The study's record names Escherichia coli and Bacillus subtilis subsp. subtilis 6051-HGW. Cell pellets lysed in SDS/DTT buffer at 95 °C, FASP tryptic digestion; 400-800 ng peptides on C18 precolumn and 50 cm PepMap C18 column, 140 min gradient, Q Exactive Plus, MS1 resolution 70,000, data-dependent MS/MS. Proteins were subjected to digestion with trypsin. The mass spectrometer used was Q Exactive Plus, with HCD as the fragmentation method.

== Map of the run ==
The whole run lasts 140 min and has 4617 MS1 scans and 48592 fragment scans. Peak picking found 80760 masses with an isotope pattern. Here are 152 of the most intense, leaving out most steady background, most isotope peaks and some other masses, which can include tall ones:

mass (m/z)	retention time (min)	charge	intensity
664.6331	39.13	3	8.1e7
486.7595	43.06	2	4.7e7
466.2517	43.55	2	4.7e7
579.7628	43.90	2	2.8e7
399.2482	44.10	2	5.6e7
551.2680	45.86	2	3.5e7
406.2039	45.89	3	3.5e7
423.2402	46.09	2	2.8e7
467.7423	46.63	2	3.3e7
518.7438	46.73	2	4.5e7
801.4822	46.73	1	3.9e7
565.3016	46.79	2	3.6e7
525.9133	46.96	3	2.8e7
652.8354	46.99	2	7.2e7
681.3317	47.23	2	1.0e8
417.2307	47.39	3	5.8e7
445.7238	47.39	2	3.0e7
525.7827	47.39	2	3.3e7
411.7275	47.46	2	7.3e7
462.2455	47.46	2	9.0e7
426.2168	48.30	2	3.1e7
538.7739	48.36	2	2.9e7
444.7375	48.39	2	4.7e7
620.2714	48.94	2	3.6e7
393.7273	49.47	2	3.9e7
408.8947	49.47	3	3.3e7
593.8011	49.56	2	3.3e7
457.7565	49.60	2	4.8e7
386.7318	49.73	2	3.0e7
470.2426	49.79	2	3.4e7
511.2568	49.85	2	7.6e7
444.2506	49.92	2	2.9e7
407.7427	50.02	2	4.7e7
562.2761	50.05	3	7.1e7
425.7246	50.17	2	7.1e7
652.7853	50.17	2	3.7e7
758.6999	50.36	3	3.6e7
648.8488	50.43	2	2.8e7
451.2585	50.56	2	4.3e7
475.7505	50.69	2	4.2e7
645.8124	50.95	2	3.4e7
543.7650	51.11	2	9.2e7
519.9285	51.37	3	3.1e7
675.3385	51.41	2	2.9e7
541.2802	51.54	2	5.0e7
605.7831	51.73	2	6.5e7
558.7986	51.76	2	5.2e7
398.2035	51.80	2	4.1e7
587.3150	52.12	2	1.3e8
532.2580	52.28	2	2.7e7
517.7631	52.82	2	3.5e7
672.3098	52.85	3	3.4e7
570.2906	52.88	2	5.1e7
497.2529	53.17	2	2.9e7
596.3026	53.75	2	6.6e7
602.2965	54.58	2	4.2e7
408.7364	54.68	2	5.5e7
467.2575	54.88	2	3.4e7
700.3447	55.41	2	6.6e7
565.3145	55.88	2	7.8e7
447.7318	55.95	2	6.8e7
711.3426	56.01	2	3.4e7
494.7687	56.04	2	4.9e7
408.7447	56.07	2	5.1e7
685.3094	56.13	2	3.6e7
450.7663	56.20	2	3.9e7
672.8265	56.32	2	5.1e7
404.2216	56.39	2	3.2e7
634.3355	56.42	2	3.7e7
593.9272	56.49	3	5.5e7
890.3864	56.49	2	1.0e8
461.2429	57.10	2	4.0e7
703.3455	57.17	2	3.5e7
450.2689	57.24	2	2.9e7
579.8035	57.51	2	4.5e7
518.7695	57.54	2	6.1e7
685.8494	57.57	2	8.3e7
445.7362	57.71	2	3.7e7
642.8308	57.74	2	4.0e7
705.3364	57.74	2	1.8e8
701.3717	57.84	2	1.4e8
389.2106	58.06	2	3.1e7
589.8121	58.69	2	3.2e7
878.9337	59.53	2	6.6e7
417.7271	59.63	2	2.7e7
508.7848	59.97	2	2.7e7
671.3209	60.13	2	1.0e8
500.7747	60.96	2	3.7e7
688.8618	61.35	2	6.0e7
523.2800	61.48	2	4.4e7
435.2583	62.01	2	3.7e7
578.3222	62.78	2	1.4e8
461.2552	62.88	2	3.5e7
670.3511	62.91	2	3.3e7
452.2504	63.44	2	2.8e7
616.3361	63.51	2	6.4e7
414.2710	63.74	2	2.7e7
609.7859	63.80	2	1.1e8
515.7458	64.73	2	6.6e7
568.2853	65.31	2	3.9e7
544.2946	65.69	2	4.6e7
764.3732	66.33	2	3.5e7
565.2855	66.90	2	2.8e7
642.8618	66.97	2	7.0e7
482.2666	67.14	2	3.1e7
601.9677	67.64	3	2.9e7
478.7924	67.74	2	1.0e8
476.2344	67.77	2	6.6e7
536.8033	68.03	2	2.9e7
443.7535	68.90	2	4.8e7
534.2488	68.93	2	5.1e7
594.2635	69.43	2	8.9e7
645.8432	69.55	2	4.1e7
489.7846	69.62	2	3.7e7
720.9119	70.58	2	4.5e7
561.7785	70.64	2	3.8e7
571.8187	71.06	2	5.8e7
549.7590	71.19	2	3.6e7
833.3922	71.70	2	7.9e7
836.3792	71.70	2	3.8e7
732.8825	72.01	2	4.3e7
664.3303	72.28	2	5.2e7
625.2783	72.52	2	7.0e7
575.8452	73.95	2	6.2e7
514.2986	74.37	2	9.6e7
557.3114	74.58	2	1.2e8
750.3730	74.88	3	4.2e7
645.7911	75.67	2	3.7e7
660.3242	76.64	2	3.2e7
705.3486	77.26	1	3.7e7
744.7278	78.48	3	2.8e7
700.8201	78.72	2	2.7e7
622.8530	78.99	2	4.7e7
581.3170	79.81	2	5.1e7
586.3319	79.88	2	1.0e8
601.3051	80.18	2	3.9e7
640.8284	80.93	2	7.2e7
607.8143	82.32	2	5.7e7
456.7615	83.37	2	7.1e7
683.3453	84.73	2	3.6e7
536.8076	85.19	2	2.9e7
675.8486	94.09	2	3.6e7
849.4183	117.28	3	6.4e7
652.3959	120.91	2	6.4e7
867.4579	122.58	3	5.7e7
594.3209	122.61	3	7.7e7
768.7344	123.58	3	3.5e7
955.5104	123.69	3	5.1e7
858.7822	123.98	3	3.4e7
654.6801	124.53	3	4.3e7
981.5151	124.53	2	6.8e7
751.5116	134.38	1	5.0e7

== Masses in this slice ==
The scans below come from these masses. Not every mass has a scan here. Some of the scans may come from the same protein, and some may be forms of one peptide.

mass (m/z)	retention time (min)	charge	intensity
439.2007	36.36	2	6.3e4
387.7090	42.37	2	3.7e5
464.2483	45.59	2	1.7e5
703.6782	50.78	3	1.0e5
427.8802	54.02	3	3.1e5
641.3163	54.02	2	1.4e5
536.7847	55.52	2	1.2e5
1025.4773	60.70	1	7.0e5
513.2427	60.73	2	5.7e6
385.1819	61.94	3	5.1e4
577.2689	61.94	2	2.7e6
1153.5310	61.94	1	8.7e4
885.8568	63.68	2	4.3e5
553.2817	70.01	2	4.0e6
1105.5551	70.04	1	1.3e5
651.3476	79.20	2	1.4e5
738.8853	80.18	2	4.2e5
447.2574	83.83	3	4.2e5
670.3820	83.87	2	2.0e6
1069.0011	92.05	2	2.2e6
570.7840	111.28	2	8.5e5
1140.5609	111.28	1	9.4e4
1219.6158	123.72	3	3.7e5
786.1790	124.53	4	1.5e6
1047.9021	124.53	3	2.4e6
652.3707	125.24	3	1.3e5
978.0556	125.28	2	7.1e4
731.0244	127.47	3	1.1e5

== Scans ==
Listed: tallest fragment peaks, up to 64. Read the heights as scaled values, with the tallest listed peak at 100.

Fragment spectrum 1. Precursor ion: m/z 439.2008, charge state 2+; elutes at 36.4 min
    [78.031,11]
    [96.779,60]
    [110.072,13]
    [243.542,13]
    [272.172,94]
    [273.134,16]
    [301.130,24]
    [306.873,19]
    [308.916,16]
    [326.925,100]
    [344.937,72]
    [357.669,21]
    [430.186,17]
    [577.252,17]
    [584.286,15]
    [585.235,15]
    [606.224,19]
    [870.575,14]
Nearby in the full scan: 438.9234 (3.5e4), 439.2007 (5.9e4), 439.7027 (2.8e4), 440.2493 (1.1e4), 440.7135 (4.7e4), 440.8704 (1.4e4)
Candidate sequences: no reliable match

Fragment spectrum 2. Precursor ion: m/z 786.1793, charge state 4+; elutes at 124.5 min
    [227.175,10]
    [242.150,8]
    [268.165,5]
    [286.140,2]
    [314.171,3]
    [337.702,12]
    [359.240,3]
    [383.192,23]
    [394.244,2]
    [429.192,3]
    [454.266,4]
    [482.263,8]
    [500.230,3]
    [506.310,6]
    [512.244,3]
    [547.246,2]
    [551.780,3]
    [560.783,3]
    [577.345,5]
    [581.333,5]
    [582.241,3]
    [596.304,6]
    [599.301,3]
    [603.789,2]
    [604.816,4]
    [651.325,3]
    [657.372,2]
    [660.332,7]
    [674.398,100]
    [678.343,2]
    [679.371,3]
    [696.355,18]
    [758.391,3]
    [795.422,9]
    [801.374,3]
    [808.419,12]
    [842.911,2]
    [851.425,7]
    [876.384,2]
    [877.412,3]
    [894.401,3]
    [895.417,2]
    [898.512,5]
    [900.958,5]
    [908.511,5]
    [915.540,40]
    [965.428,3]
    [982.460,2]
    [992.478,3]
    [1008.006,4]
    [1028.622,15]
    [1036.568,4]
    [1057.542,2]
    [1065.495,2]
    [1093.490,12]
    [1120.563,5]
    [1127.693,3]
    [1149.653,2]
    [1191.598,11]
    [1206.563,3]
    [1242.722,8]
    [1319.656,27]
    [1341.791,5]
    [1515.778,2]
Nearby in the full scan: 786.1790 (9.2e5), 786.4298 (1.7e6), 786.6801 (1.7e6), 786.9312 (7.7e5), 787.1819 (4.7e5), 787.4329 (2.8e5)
Candidate sequences:
1. IITDVHEPSQAQPVADVVDVIQLPAFLAR (0.99)
Peak assignments: 359.240 is y3 | 506.310 is y4 | 577.345 is y5 | 674.398 is y6 | 337.702 is y6(2+) | 394.244 is y7(2+) | 915.540 is y8 | 1028.622 is y9 | 1127.693 is y10 | 1242.722 is y11 | 1341.791 is y12 | 227.175 is b2 | 679.371 is b6 | 808.419 is b7 | 1120.563 is b10 | 560.783 is b10(2+) | 1191.598 is b11 | 596.304 is b11(2+) | 1319.656 is b12 | 660.332 is b12(2+) | 1515.778 is b14 | 758.391 is b14(2+) | 851.425 is b16(2+) | 900.958 is b17(2+) | 1008.006 is b19(2+) | 1057.542 is b20(2+) | 657.372 is y6-NH3 | 898.512 is y8-NH3 | 551.780 is b10-H2O(2+) | 651.325 is b12-H2O(2+) | 842.911 is b16-NH3(2+) | 242.150 is internal IQ | 268.165 is internal PVA | 286.140 is internal VAD | 314.171 is internal DVV | 383.192 is internal PVAD | 482.263 is internal PVADV | 512.244 is internal PSQAQ | 581.333 is internal PVADVV

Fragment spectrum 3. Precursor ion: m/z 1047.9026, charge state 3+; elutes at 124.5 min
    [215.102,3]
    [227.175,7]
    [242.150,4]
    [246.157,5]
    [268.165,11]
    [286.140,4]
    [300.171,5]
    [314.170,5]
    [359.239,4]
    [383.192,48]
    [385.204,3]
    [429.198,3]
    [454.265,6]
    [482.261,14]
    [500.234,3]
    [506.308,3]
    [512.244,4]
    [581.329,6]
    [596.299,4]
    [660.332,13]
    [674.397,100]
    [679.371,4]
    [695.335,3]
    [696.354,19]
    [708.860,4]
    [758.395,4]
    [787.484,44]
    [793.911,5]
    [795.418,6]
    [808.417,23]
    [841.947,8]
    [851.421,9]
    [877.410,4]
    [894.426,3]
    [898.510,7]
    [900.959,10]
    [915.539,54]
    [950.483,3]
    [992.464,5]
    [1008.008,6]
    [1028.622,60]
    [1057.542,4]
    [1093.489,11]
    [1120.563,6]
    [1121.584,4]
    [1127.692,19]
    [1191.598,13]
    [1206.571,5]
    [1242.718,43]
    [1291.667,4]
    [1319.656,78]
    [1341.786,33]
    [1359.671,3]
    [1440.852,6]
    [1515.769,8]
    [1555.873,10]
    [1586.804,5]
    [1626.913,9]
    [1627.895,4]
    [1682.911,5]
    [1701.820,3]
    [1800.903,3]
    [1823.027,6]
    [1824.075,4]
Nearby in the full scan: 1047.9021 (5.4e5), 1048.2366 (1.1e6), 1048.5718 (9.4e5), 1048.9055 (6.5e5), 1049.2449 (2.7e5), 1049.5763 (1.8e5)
Same neutral mass as scan 2, at another charge and at about the same time. Recurring here: scan 2's y3, y4, y6, y8, y9, y10, y11 and y12.
Candidate sequences:
1. IITDVHEPSQAQPVADVVDVIQLPAFLAR (0.99)
Peak assignments: 246.157 is y2 | 359.239 is y3 | 506.308 is y4 | 674.397 is y6 | 787.484 is y7 | 915.539 is y8 | 1028.622 is y9 | 1127.692 is y10 | 1242.718 is y11 | 1341.786 is y12 | 1440.852 is y13 | 1555.873 is y14 | 1626.913 is y15 | 1823.027 is y17 | 227.175 is b2 | 679.371 is b6 | 808.417 is b7 | 1120.563 is b10 | 1191.598 is b11 | 596.299 is b11(2+) | 1319.656 is b12 | 660.332 is b12(2+) | 708.860 is b13(2+) | 1515.769 is b14 | 758.395 is b14(2+) | 1586.804 is b15 | 793.911 is b15(2+) | 1701.820 is b16 | 851.421 is b16(2+) | 1800.903 is b17 | 900.959 is b17(2+) | 950.483 is b18(2+) | 1008.008 is b19(2+) | 1057.542 is b20(2+) | 898.510 is y8-NH3 | 1291.667 is a12 | 215.102 is internal DV | 242.150 is internal IQ | 268.165 is internal PVA | 286.140 is internal VAD | 314.170 is internal DVV | 383.192 is internal PVAD | 385.204 is internal VADV | 429.198 is internal DVVD | 482.261 is internal PVADV | 512.244 is internal PSQAQ | 581.329 is internal PVADVV

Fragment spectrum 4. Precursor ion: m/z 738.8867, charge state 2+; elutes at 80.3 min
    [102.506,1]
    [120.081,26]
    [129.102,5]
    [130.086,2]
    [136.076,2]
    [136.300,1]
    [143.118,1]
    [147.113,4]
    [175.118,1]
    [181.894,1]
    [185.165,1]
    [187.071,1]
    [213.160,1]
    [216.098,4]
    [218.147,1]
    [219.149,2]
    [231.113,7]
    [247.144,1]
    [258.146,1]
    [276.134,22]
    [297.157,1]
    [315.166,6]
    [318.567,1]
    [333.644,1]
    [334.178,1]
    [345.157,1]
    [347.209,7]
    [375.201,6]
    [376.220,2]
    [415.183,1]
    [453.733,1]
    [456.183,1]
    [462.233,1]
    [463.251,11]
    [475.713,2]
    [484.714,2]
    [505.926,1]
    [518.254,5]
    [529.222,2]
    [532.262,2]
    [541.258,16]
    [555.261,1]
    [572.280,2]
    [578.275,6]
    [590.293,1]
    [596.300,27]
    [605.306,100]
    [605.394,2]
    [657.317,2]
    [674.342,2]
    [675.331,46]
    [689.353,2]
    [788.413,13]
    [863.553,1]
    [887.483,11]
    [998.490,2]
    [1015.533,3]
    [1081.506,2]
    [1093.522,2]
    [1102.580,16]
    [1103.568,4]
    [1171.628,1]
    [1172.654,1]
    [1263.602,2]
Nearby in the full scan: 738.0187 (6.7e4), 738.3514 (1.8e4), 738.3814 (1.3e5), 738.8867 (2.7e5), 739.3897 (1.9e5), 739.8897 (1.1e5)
Candidate sequences:
1. GAFVSQVLPN[Deamidated]SSAAK (0.99)
Peak assignments: 147.113 is y1 | 218.147 is y2 | 376.220 is y4 | 463.251 is y5 | 578.275 is y6 | 675.331 is y7 | 788.413 is y8 | 887.483 is y9 | 1015.533 is y10 | 1102.580 is y11 | 276.134 is b3 | 375.201 is b4 | 462.233 is b5 | 590.293 is b6 | 689.353 is b7 | 129.102 is y1-H2O | 130.086 is y1-NH3 | 657.317 is y7-H2O | 572.280 is b6-H2O | 347.209 is a4 | 185.165 is internal VL-CO | 213.160 is internal VL | 216.098 is internal SQ | 219.149 is internal FV-CO | 247.144 is internal FV | 297.157 is internal VSQ-H2O | 315.166 is internal VSQ | 334.178 is internal FVS | 529.222 is internal PN[Deamidated]SSAA | 120.081 is imm. F

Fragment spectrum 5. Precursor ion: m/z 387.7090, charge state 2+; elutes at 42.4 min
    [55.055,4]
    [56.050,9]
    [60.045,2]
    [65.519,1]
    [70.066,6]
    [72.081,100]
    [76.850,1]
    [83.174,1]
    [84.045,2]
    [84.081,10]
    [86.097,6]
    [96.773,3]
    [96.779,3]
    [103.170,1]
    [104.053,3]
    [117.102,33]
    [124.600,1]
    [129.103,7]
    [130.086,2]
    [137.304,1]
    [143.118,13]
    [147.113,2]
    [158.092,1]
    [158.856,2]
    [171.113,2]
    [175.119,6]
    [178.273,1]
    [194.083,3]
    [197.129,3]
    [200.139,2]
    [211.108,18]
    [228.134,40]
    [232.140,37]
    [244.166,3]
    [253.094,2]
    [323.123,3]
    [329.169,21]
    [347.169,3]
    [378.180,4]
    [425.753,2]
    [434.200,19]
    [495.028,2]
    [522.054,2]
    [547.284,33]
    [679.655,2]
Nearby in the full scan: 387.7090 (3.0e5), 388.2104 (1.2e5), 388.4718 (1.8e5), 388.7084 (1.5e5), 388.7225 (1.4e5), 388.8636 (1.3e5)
Candidate sequences:
1. VQLSDGR (0.99)
Peak assignments: 175.119 is y1 | 232.140 is y2 | 347.169 is y3 | 434.200 is y4 | 547.284 is y5 | 228.134 is b2 | 158.092 is y1-NH3 | 329.169 is y6-H2O(2+) | 211.108 is b2-NH3 | 200.139 is a2 | 60.045 is imm. S | 72.081 is imm. V | 84.045 is imm. Q-NH3 | 86.097 is imm. L/I

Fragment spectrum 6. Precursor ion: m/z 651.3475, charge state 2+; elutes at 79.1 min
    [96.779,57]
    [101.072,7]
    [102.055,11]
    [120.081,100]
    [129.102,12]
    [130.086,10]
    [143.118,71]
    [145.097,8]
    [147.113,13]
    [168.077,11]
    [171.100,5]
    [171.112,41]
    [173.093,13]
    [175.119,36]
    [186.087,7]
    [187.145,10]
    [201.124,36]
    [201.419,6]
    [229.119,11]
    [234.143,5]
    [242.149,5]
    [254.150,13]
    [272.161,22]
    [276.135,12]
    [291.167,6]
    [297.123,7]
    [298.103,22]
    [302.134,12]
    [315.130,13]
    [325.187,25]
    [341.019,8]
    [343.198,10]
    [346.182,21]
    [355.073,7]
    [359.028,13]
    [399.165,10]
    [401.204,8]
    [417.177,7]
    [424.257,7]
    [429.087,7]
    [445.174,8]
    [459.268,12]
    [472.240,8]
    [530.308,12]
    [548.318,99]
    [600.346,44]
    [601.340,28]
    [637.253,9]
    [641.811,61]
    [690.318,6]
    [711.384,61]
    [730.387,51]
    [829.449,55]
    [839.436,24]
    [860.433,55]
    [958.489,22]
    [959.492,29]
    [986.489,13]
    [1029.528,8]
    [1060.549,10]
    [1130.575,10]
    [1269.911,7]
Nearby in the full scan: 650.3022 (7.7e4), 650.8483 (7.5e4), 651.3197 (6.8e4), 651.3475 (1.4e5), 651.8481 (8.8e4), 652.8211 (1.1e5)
Candidate sequences:
1. GLATVEMPVATGR (0.95)
Peak assignments: 175.119 is y1 | 600.346 is y6 | 860.433 is y8 | 959.492 is y9 | 1060.549 is y10 | 171.112 is b2 | 242.149 is b3 | 343.198 is b4 | 325.187 is b4-H2O | 424.257 is b5-H2O | 143.118 is a2 | 401.204 is internal ATVE | 102.055 is imm. E
Further peaks fit a co-eluting peptide: AVTAEVEAALGNR (2+, m/z 650.85): 272.161 is b3 | 346.182 is y3 | 459.268 is y4 | 472.240 is b5 | 530.308 is y5 | 601.340 is y6 | 730.387 is y7 | 829.449 is y8 | 958.489 is y9 | 1029.528 is y10 | 1130.575 is y11

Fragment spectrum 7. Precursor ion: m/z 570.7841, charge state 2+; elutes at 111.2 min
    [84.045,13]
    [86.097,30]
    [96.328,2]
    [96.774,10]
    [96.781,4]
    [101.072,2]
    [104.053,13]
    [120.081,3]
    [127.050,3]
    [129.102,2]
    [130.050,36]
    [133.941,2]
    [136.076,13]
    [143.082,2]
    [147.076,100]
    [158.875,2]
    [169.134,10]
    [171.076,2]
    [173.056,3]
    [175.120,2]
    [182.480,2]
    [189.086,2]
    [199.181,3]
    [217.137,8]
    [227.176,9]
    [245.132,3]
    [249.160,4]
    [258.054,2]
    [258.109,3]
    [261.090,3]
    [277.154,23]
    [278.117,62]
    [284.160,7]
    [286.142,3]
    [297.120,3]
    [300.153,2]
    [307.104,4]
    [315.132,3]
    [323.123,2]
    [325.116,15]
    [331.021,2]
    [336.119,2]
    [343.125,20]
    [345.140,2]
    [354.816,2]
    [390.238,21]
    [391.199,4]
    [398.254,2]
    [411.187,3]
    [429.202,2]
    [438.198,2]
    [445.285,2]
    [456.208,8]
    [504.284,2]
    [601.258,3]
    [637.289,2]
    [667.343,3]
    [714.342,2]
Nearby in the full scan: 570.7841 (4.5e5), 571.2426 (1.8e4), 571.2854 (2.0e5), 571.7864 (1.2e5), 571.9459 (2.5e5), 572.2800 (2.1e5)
Candidate sequences:
1. GDSTIYLLMQ (0.99)
Peak assignments: 147.076 is y1 | 278.117 is y2 | 391.199 is y3 | 504.284 is y4 | 667.343 is y5 | 173.056 is b2 | 637.289 is b6 | 130.050 is y1-NH3 | 261.090 is y2-NH3 | 343.125 is b4-H2O | 456.208 is b5-H2O | 171.076 is internal ST-H2O | 189.086 is internal ST | 199.181 is internal LL-CO | 217.137 is internal LM-CO | 227.176 is internal LL | 245.132 is internal LM | 249.160 is internal IY-CO | 277.154 is internal IY | 390.238 is internal IYL | 84.045 is imm. Q-NH3 | 86.097 is imm. L/I | 101.072 is imm. Q | 104.053 is imm. M | 136.076 is imm. Y

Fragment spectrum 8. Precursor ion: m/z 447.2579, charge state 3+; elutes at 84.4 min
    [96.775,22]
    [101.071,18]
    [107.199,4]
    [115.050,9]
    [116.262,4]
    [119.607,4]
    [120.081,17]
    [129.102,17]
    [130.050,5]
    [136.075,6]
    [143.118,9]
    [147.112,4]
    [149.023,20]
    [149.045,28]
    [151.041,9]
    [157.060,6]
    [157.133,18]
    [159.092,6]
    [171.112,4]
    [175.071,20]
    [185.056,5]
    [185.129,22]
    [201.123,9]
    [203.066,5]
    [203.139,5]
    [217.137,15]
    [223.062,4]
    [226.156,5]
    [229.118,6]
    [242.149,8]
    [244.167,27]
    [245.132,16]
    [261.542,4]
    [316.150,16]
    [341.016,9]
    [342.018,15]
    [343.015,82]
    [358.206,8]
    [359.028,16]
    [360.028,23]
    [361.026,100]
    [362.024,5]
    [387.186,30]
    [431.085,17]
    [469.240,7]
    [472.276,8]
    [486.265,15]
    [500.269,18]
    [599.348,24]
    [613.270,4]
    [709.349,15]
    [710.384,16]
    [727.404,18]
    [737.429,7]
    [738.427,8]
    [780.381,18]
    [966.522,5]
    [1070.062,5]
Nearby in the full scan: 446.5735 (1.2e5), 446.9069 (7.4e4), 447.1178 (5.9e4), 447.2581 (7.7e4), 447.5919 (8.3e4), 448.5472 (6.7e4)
Candidate sequences:
1. SDIALIQIQNPK (0.99)
Peak assignments: 147.112 is y1 | 244.167 is y2 | 358.206 is y3 | 486.265 is y4 | 599.348 is y5 | 727.404 is y6 | 203.066 is b2 | 316.150 is b3 | 387.186 is b4 | 500.269 is b5 | 129.102 is y1-H2O | 226.156 is y2-H2O | 469.240 is y4-NH3 | 710.384 is y6-NH3 | 185.056 is b2-H2O | 175.071 is a2 | 472.276 is a5 | 101.071 is imm. Q

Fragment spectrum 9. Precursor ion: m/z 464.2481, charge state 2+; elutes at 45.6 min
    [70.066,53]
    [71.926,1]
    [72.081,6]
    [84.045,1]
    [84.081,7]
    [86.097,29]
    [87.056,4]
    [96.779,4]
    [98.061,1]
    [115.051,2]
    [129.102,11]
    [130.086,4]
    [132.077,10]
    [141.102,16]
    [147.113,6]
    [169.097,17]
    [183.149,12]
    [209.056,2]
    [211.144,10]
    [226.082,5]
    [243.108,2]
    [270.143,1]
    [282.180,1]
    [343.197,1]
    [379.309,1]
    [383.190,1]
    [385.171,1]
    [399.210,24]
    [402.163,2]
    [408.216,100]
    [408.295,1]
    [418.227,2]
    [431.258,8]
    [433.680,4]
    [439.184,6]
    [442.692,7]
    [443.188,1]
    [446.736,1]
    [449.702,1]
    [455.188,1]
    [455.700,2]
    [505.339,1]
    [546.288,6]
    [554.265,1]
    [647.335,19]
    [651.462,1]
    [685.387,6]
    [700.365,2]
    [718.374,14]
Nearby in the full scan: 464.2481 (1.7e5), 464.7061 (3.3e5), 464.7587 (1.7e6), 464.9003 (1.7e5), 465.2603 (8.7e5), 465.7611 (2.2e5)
Candidate sequences:
1. NQPDNVIK (0.85)
Peak assignments: 147.113 is y1 | 685.387 is y6 | 343.197 is y6(2+) | 243.108 is b2 | 455.188 is b4 | 129.102 is y1-H2O | 130.086 is y1-NH3 | 226.082 is b2-NH3 | 87.056 is a1 | 70.066 is imm. P | 72.081 is imm. V | 84.045 is imm. Q-NH3 | 84.081 is imm. K-NH3 | 86.097 is imm. L/I
Further peaks fit a co-eluting peptide: LPATDGQVK (2+, m/z 464.76): 211.144 is b2 | 282.180 is b3 | 431.258 is y4 | 546.288 is y5 | 647.335 is y6 | 718.374 is y7

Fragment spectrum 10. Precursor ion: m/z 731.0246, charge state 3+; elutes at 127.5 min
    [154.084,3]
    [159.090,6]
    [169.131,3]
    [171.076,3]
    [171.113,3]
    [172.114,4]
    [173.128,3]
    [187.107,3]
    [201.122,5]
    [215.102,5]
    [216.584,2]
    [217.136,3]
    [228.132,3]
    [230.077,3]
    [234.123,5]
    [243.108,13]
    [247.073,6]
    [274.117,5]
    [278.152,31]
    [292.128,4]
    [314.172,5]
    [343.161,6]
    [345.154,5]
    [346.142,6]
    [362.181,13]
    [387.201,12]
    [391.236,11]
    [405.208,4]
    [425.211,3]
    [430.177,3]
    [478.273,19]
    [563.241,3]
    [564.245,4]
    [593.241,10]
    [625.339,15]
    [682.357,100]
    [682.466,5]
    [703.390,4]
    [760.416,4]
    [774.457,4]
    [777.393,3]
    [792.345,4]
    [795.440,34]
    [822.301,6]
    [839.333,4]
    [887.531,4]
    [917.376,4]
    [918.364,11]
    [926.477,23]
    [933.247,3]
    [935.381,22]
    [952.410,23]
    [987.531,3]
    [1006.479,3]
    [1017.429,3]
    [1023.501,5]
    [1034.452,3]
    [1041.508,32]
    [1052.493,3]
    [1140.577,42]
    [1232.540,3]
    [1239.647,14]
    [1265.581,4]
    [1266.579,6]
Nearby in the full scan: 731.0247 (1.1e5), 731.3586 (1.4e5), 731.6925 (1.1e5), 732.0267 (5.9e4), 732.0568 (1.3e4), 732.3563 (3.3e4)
Candidate sequences:
1. GANFGYDNLVVDMLGFSIMK (0.99)
Peak assignments: 278.152 is y2 | 391.236 is y3 | 478.273 is y4 | 625.339 is y5 | 682.357 is y6 | 795.440 is y7 | 926.477 is y8 | 1041.508 is y9 | 1140.577 is y10 | 1239.647 is y11 | 243.108 is b3 | 839.333 is b8 | 952.410 is b9 | 1265.581 is b12 | 1023.501 is y9-H2O | 593.241 is b6-NH3 | 822.301 is b8-NH3 | 935.381 is b9-NH3 | 1034.452 is b10-NH3 | 171.113 is internal LG | 173.128 is internal SI-CO | 187.107 is internal VD-CO | 201.122 is internal SI | 215.102 is internal VD | 228.132 is internal NL | 230.077 is internal DN | 247.073 is internal DM | 274.117 is internal GFS-H2O | 292.128 is internal GFS | 314.172 is internal VVD | 343.161 is internal DNL | 346.142 is internal VDM | 1266.579 is b12 13C

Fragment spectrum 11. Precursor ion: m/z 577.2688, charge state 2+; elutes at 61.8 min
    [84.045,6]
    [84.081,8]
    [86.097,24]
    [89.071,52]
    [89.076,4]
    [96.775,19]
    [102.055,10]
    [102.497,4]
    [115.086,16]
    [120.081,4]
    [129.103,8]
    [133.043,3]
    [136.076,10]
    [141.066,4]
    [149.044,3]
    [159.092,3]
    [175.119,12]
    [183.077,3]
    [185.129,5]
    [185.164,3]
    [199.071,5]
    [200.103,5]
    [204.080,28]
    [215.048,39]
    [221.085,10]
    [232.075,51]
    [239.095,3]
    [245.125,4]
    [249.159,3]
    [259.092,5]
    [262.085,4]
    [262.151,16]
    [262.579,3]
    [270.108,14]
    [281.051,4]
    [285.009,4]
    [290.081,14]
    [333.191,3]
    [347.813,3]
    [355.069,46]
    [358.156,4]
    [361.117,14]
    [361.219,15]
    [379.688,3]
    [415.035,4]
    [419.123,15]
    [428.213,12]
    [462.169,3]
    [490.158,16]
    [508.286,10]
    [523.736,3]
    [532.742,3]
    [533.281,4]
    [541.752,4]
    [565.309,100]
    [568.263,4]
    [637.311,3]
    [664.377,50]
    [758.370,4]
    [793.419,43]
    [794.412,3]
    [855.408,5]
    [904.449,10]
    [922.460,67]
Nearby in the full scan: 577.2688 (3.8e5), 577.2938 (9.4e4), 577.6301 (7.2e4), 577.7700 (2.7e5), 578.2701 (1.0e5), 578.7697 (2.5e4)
Candidate sequences:
1. AC[Carbamidomethyl]EEVGFVSR (0.99)
Peak assignments: 175.119 is y1 | 262.151 is y2 | 361.219 is y3 | 508.286 is y4 | 565.309 is y5 | 664.377 is y6 | 793.419 is y7 | 922.460 is y8 | 541.752 is y9(2+) | 232.075 is b2 | 361.117 is b3 | 490.158 is b4 | 245.125 is y2-NH3 | 904.449 is y8-H2O | 532.742 is y9-H2O(2+) | 204.080 is a2 | 568.263 is precursor-H2O(2+) | 259.092 is internal EE | 262.085 is internal C[Carbamidomethyl]E-CO | 290.081 is internal C[Carbamidomethyl]E | 419.123 is internal C[Carbamidomethyl]EE | 84.045 is imm. E-H2O | 102.055 is imm. E | 120.081 is imm. F | 133.043 is imm. C(cam)

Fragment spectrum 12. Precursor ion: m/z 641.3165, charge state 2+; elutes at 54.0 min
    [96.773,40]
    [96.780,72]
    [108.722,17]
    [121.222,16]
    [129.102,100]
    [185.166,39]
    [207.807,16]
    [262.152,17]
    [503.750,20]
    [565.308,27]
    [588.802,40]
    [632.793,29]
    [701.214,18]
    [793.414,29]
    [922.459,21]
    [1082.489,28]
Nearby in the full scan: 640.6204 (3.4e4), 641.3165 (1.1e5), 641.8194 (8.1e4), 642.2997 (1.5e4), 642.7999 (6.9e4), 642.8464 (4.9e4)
Against scan 11, this peptide measures about 128.10 Da heavier. The peaks in common include scan 11's y2, y5, y7 and y8.
Candidate sequences:
1. KAC[Carbamidomethyl]EEVGFVSR (0.99)
Peak assignments: 262.152 is y2 | 565.308 is y5 | 793.414 is y7 | 922.459 is y8 | 1082.489 is y9

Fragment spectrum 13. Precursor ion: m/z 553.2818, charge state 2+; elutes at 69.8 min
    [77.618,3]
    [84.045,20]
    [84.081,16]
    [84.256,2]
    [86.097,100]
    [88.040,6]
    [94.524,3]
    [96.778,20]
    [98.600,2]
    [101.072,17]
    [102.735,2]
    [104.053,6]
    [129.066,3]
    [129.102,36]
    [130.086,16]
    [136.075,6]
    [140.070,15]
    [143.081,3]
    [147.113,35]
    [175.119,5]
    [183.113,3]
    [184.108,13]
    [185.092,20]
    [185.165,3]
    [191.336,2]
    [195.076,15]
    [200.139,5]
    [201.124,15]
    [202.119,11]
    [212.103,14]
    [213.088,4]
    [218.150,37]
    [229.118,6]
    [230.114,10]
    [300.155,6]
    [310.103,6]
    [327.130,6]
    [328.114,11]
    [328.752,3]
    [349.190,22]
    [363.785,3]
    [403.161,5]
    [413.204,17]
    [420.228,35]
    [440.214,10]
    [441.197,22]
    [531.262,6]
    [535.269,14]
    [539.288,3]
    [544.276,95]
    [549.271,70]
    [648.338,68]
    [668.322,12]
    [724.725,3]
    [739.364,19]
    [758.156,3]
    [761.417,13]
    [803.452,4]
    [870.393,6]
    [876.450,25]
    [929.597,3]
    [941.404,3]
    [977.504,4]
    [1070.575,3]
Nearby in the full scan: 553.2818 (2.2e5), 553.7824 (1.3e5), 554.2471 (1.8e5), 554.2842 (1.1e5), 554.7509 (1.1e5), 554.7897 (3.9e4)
Candidate sequences:
1. QTDLVEAMAK (0.99)
Peak assignments: 147.113 is y1 | 218.150 is y2 | 349.190 is y3 | 420.228 is y4 | 549.271 is y5 | 648.338 is y6 | 761.417 is y7 | 876.450 is y8 | 977.504 is y9 | 230.114 is b2 | 129.102 is y1-H2O | 130.086 is y1-NH3 | 200.139 is y2-H2O | 201.124 is y2-NH3 | 531.262 is y5-H2O | 212.103 is b2-H2O | 213.088 is b2-NH3 | 327.130 is b3-H2O | 328.114 is b3-NH3 | 440.214 is b4-H2O | 441.197 is b4-NH3 | 668.322 is b6-H2O | 739.364 is b7-H2O | 101.072 is a1 | 202.119 is a2 | 544.276 is precursor-H2O(2+) | 229.118 is internal DL | 300.155 is internal VEA | 403.161 is internal EAMA | 84.045 is imm. E-H2O | 84.081 is imm. K-NH3 | 86.097 is imm. L/I | 88.040 is imm. D | 104.053 is imm. M

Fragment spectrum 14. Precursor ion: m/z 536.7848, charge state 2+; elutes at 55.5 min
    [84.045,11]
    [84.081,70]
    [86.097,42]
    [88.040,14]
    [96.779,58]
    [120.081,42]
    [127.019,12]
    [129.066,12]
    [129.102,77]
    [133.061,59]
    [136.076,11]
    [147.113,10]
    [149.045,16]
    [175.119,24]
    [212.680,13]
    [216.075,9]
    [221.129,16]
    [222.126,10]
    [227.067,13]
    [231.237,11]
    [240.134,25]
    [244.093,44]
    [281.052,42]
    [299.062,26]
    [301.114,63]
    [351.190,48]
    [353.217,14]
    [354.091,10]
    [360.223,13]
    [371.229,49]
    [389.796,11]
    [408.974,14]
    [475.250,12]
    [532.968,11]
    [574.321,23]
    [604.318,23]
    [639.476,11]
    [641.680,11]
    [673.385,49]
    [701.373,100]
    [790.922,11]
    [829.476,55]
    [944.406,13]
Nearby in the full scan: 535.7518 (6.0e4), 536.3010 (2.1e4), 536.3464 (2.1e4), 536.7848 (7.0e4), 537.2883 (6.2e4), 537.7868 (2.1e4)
Candidate sequences:
1. DQGVVVN[Deamidated]NVK (0.95)
Peak assignments: 147.113 is y1 | 360.223 is y3 | 475.250 is y4 | 574.321 is y5 | 673.385 is y6 | 829.476 is y8 | 244.093 is b2 | 301.114 is b3 | 129.102 is y1-H2O | 227.067 is b2-NH3 | 88.040 is a1 | 84.045 is imm. Q-NH3 | 84.081 is imm. K-NH3

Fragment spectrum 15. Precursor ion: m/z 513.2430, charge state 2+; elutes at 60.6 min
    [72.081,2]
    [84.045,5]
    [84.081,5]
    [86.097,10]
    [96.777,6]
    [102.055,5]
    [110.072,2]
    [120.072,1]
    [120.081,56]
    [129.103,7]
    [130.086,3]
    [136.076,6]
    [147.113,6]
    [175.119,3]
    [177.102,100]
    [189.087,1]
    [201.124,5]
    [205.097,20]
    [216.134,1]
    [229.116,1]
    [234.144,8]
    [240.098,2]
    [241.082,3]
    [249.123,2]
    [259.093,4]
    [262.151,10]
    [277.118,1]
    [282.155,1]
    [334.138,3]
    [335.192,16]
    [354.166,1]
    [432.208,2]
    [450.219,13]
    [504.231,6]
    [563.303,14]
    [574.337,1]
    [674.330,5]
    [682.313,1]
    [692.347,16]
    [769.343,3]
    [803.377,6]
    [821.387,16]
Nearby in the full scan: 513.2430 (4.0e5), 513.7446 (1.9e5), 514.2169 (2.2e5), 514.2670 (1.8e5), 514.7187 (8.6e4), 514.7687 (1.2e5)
Candidate sequences:
1. GFEELDTSK (0.99)
Peak assignments: 147.113 is y1 | 234.144 is y2 | 335.192 is y3 | 450.219 is y4 | 563.303 is y5 | 282.155 is y5(2+) | 692.347 is y6 | 821.387 is y7 | 205.097 is b2 | 334.138 is b3 | 129.103 is y1-H2O | 130.086 is y1-NH3 | 216.134 is y2-H2O | 432.208 is y4-H2O | 674.330 is y6-H2O | 803.377 is y7-H2O | 177.102 is a2 | 189.087 is internal TS | 201.124 is internal LD-CO | 229.116 is internal LD | 241.082 is internal EE-H2O | 249.123 is internal FE-CO | 259.093 is internal EE | 277.118 is internal FE | 84.045 is imm. E-H2O | 84.081 is imm. K-NH3 | 86.097 is imm. L/I | 102.055 is imm. E | 120.081 is imm. F

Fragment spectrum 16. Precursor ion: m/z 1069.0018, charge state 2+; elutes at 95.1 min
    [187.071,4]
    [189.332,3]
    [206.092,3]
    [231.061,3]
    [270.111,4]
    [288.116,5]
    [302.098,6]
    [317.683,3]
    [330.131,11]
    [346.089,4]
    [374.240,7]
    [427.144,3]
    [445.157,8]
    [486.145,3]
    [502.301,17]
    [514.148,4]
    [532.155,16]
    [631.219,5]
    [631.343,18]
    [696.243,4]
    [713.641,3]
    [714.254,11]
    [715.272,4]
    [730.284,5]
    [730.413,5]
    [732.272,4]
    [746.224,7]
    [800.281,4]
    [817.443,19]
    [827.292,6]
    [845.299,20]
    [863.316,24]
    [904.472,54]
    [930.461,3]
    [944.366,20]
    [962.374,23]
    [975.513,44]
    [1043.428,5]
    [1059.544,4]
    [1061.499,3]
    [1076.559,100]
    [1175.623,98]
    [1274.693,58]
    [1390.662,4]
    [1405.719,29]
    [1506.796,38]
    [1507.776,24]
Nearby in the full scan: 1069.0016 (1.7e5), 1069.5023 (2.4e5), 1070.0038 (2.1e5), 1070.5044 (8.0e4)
Candidate sequences: no reliable match

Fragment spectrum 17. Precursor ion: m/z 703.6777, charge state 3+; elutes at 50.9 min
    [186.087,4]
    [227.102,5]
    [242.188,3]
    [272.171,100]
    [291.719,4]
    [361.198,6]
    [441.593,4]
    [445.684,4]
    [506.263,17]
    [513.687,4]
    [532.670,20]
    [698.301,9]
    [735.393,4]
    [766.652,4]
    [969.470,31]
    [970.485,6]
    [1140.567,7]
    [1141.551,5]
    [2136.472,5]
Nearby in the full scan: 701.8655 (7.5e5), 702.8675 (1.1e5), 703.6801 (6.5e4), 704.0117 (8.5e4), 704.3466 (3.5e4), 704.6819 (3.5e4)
Candidate sequences:
1. KLEQQQANAEPEEQVDPR (0.60)
Peak assignments: 272.171 is y2 | 969.470 is y8 | 242.188 is b2 | 506.263 is b9(2+) | 1140.567 is b10 | 186.087 is internal AN | 227.102 is internal EP | 698.301 is internal PEEQVD

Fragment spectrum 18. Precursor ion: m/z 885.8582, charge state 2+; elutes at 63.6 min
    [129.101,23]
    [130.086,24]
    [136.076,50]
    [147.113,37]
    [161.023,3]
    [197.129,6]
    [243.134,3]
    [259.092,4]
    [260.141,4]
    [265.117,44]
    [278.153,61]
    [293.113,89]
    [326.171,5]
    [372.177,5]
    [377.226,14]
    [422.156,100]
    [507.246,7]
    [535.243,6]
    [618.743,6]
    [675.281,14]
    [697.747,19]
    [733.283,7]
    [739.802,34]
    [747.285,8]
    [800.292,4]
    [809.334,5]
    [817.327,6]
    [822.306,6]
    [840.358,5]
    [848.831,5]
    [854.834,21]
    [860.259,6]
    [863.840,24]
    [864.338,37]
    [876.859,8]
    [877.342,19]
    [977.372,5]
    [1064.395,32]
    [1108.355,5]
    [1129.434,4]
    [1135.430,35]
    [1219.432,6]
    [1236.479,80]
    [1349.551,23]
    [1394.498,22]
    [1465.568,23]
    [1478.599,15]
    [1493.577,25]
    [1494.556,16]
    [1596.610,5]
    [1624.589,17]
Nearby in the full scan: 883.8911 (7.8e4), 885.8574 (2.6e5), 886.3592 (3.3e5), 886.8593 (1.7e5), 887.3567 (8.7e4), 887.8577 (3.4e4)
Candidate sequences: unassigned

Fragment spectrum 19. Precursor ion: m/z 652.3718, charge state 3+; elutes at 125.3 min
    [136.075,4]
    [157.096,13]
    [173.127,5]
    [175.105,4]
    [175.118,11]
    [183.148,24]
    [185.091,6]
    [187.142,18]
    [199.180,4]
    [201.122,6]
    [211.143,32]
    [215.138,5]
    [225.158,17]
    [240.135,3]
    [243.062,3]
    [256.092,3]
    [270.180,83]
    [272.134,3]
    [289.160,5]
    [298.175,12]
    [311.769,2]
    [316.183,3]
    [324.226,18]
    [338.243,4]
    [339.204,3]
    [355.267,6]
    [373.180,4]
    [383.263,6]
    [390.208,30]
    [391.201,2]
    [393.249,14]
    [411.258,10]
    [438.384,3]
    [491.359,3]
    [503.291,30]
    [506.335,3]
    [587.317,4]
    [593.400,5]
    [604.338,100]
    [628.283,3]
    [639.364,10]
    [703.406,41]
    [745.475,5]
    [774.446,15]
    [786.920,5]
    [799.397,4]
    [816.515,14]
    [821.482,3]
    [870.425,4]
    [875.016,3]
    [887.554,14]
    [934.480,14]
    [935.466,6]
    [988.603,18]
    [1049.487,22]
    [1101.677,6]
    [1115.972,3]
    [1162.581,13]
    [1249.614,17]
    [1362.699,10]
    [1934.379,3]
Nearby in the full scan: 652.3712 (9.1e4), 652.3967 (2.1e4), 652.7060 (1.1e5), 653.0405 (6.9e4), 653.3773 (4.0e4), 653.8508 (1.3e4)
Candidate sequences:
1. GVLLPLLSLDC[Carbamidomethyl]AVTITNR (0.99)
Peak assignments: 175.118 is y1 | 289.160 is y2 | 390.208 is y3 | 503.291 is y4 | 604.338 is y5 | 703.406 is y6 | 774.446 is y7 | 934.480 is y8 | 1162.581 is y10 | 1249.614 is y11 | 1362.699 is y12 | 786.920 is y14(2+) | 157.096 is b2 | 270.180 is b3 | 383.263 is b4 | 593.400 is b6 | 272.134 is y2-NH3 | 373.180 is y3-NH3 | 587.317 is y5-NH3 | 355.267 is a4 | 173.127 is internal LS-CO | 183.148 is internal LP-CO | 187.142 is internal TI-CO | 201.122 is internal LS | 211.143 is internal LP | 215.138 is internal TI | 298.175 is internal TIT-H2O | 316.183 is internal TIT | 324.226 is internal LLP | 411.258 is internal PLLS | 639.364 is internal PLLSLD

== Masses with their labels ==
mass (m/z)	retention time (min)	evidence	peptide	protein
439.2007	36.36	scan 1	not assigned	-
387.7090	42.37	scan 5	VQLSDGR	degP
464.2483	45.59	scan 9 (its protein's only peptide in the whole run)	NQPDNVIK	yjgL (rests on one peptide)
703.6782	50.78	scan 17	KLEQQQANAEPEEQVDPR (uncertain)	rsxC, if the peptide is right
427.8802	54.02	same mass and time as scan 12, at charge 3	KAC[Carbamidomethyl]EEVGFVSR	folD
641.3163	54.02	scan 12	KAC[Carbamidomethyl]EEVGFVSR	folD
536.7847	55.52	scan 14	DQGVVVN[Deamidated]NVK	degP
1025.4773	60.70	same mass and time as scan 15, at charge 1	GFEELDTSK	kdsA
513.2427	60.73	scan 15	GFEELDTSK	kdsA
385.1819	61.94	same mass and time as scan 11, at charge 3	AC[Carbamidomethyl]EEVGFVSR	folD
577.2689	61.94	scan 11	AC[Carbamidomethyl]EEVGFVSR	folD
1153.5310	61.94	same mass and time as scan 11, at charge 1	AC[Carbamidomethyl]EEVGFVSR	folD
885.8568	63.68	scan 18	not assigned	-
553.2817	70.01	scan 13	QTDLVEAMAK	kdsA
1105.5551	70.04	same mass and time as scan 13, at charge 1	QTDLVEAMAK	kdsA
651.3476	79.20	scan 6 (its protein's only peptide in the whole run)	GLATVEMPVATGR	truC (rests on one peptide)
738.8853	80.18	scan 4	GAFVSQVLPN[Deamidated]SSAAK	degP
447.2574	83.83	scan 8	SDIALIQIQNPK	degP
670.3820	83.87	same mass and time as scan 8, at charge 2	SDIALIQIQNPK	degP
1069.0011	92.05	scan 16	not assigned	-
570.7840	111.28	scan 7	GDSTIYLLMQ	degP
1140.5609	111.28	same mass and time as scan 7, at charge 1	GDSTIYLLMQ	degP
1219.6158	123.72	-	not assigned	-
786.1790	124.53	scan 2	IITDVHEPSQAQPVADVVDVIQLPAFLAR	kdsA
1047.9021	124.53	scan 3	IITDVHEPSQAQPVADVVDVIQLPAFLAR	kdsA
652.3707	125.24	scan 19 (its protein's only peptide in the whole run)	GVLLPLLSLDC[Carbamidomethyl]AVTITNR	aroE (rests on one peptide)
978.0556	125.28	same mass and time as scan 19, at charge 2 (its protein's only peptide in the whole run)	GVLLPLLSLDC[Carbamidomethyl]AVTITNR	aroE (rests on one peptide)
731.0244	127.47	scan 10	GANFGYDNLVVDMLGFSIMK	kdsA

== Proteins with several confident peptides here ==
- Scans 2, 3, 10, 13 and 15: 4 peptides of 2-dehydro-3-deoxyphosphooctonate aldolase (kdsA, Q8XDE7). These scans cover residues 92-130, 169-188 and 276-284 of its 284 residues.
- Scans 4, 5, 7, 8 and 14: 5 peptides of Periplasmic serine endoprotease DegP (degP, P0C0V1). These scans cover residues 141-147, 160-171, 313-327, 408-417 and 465-474 of its 474 residues.
- Scans 11 and 12: 2 peptides of Bifunctional protein FolD (folD, Q8XCT6). These scans cover residues 56-66 of its 288 residues.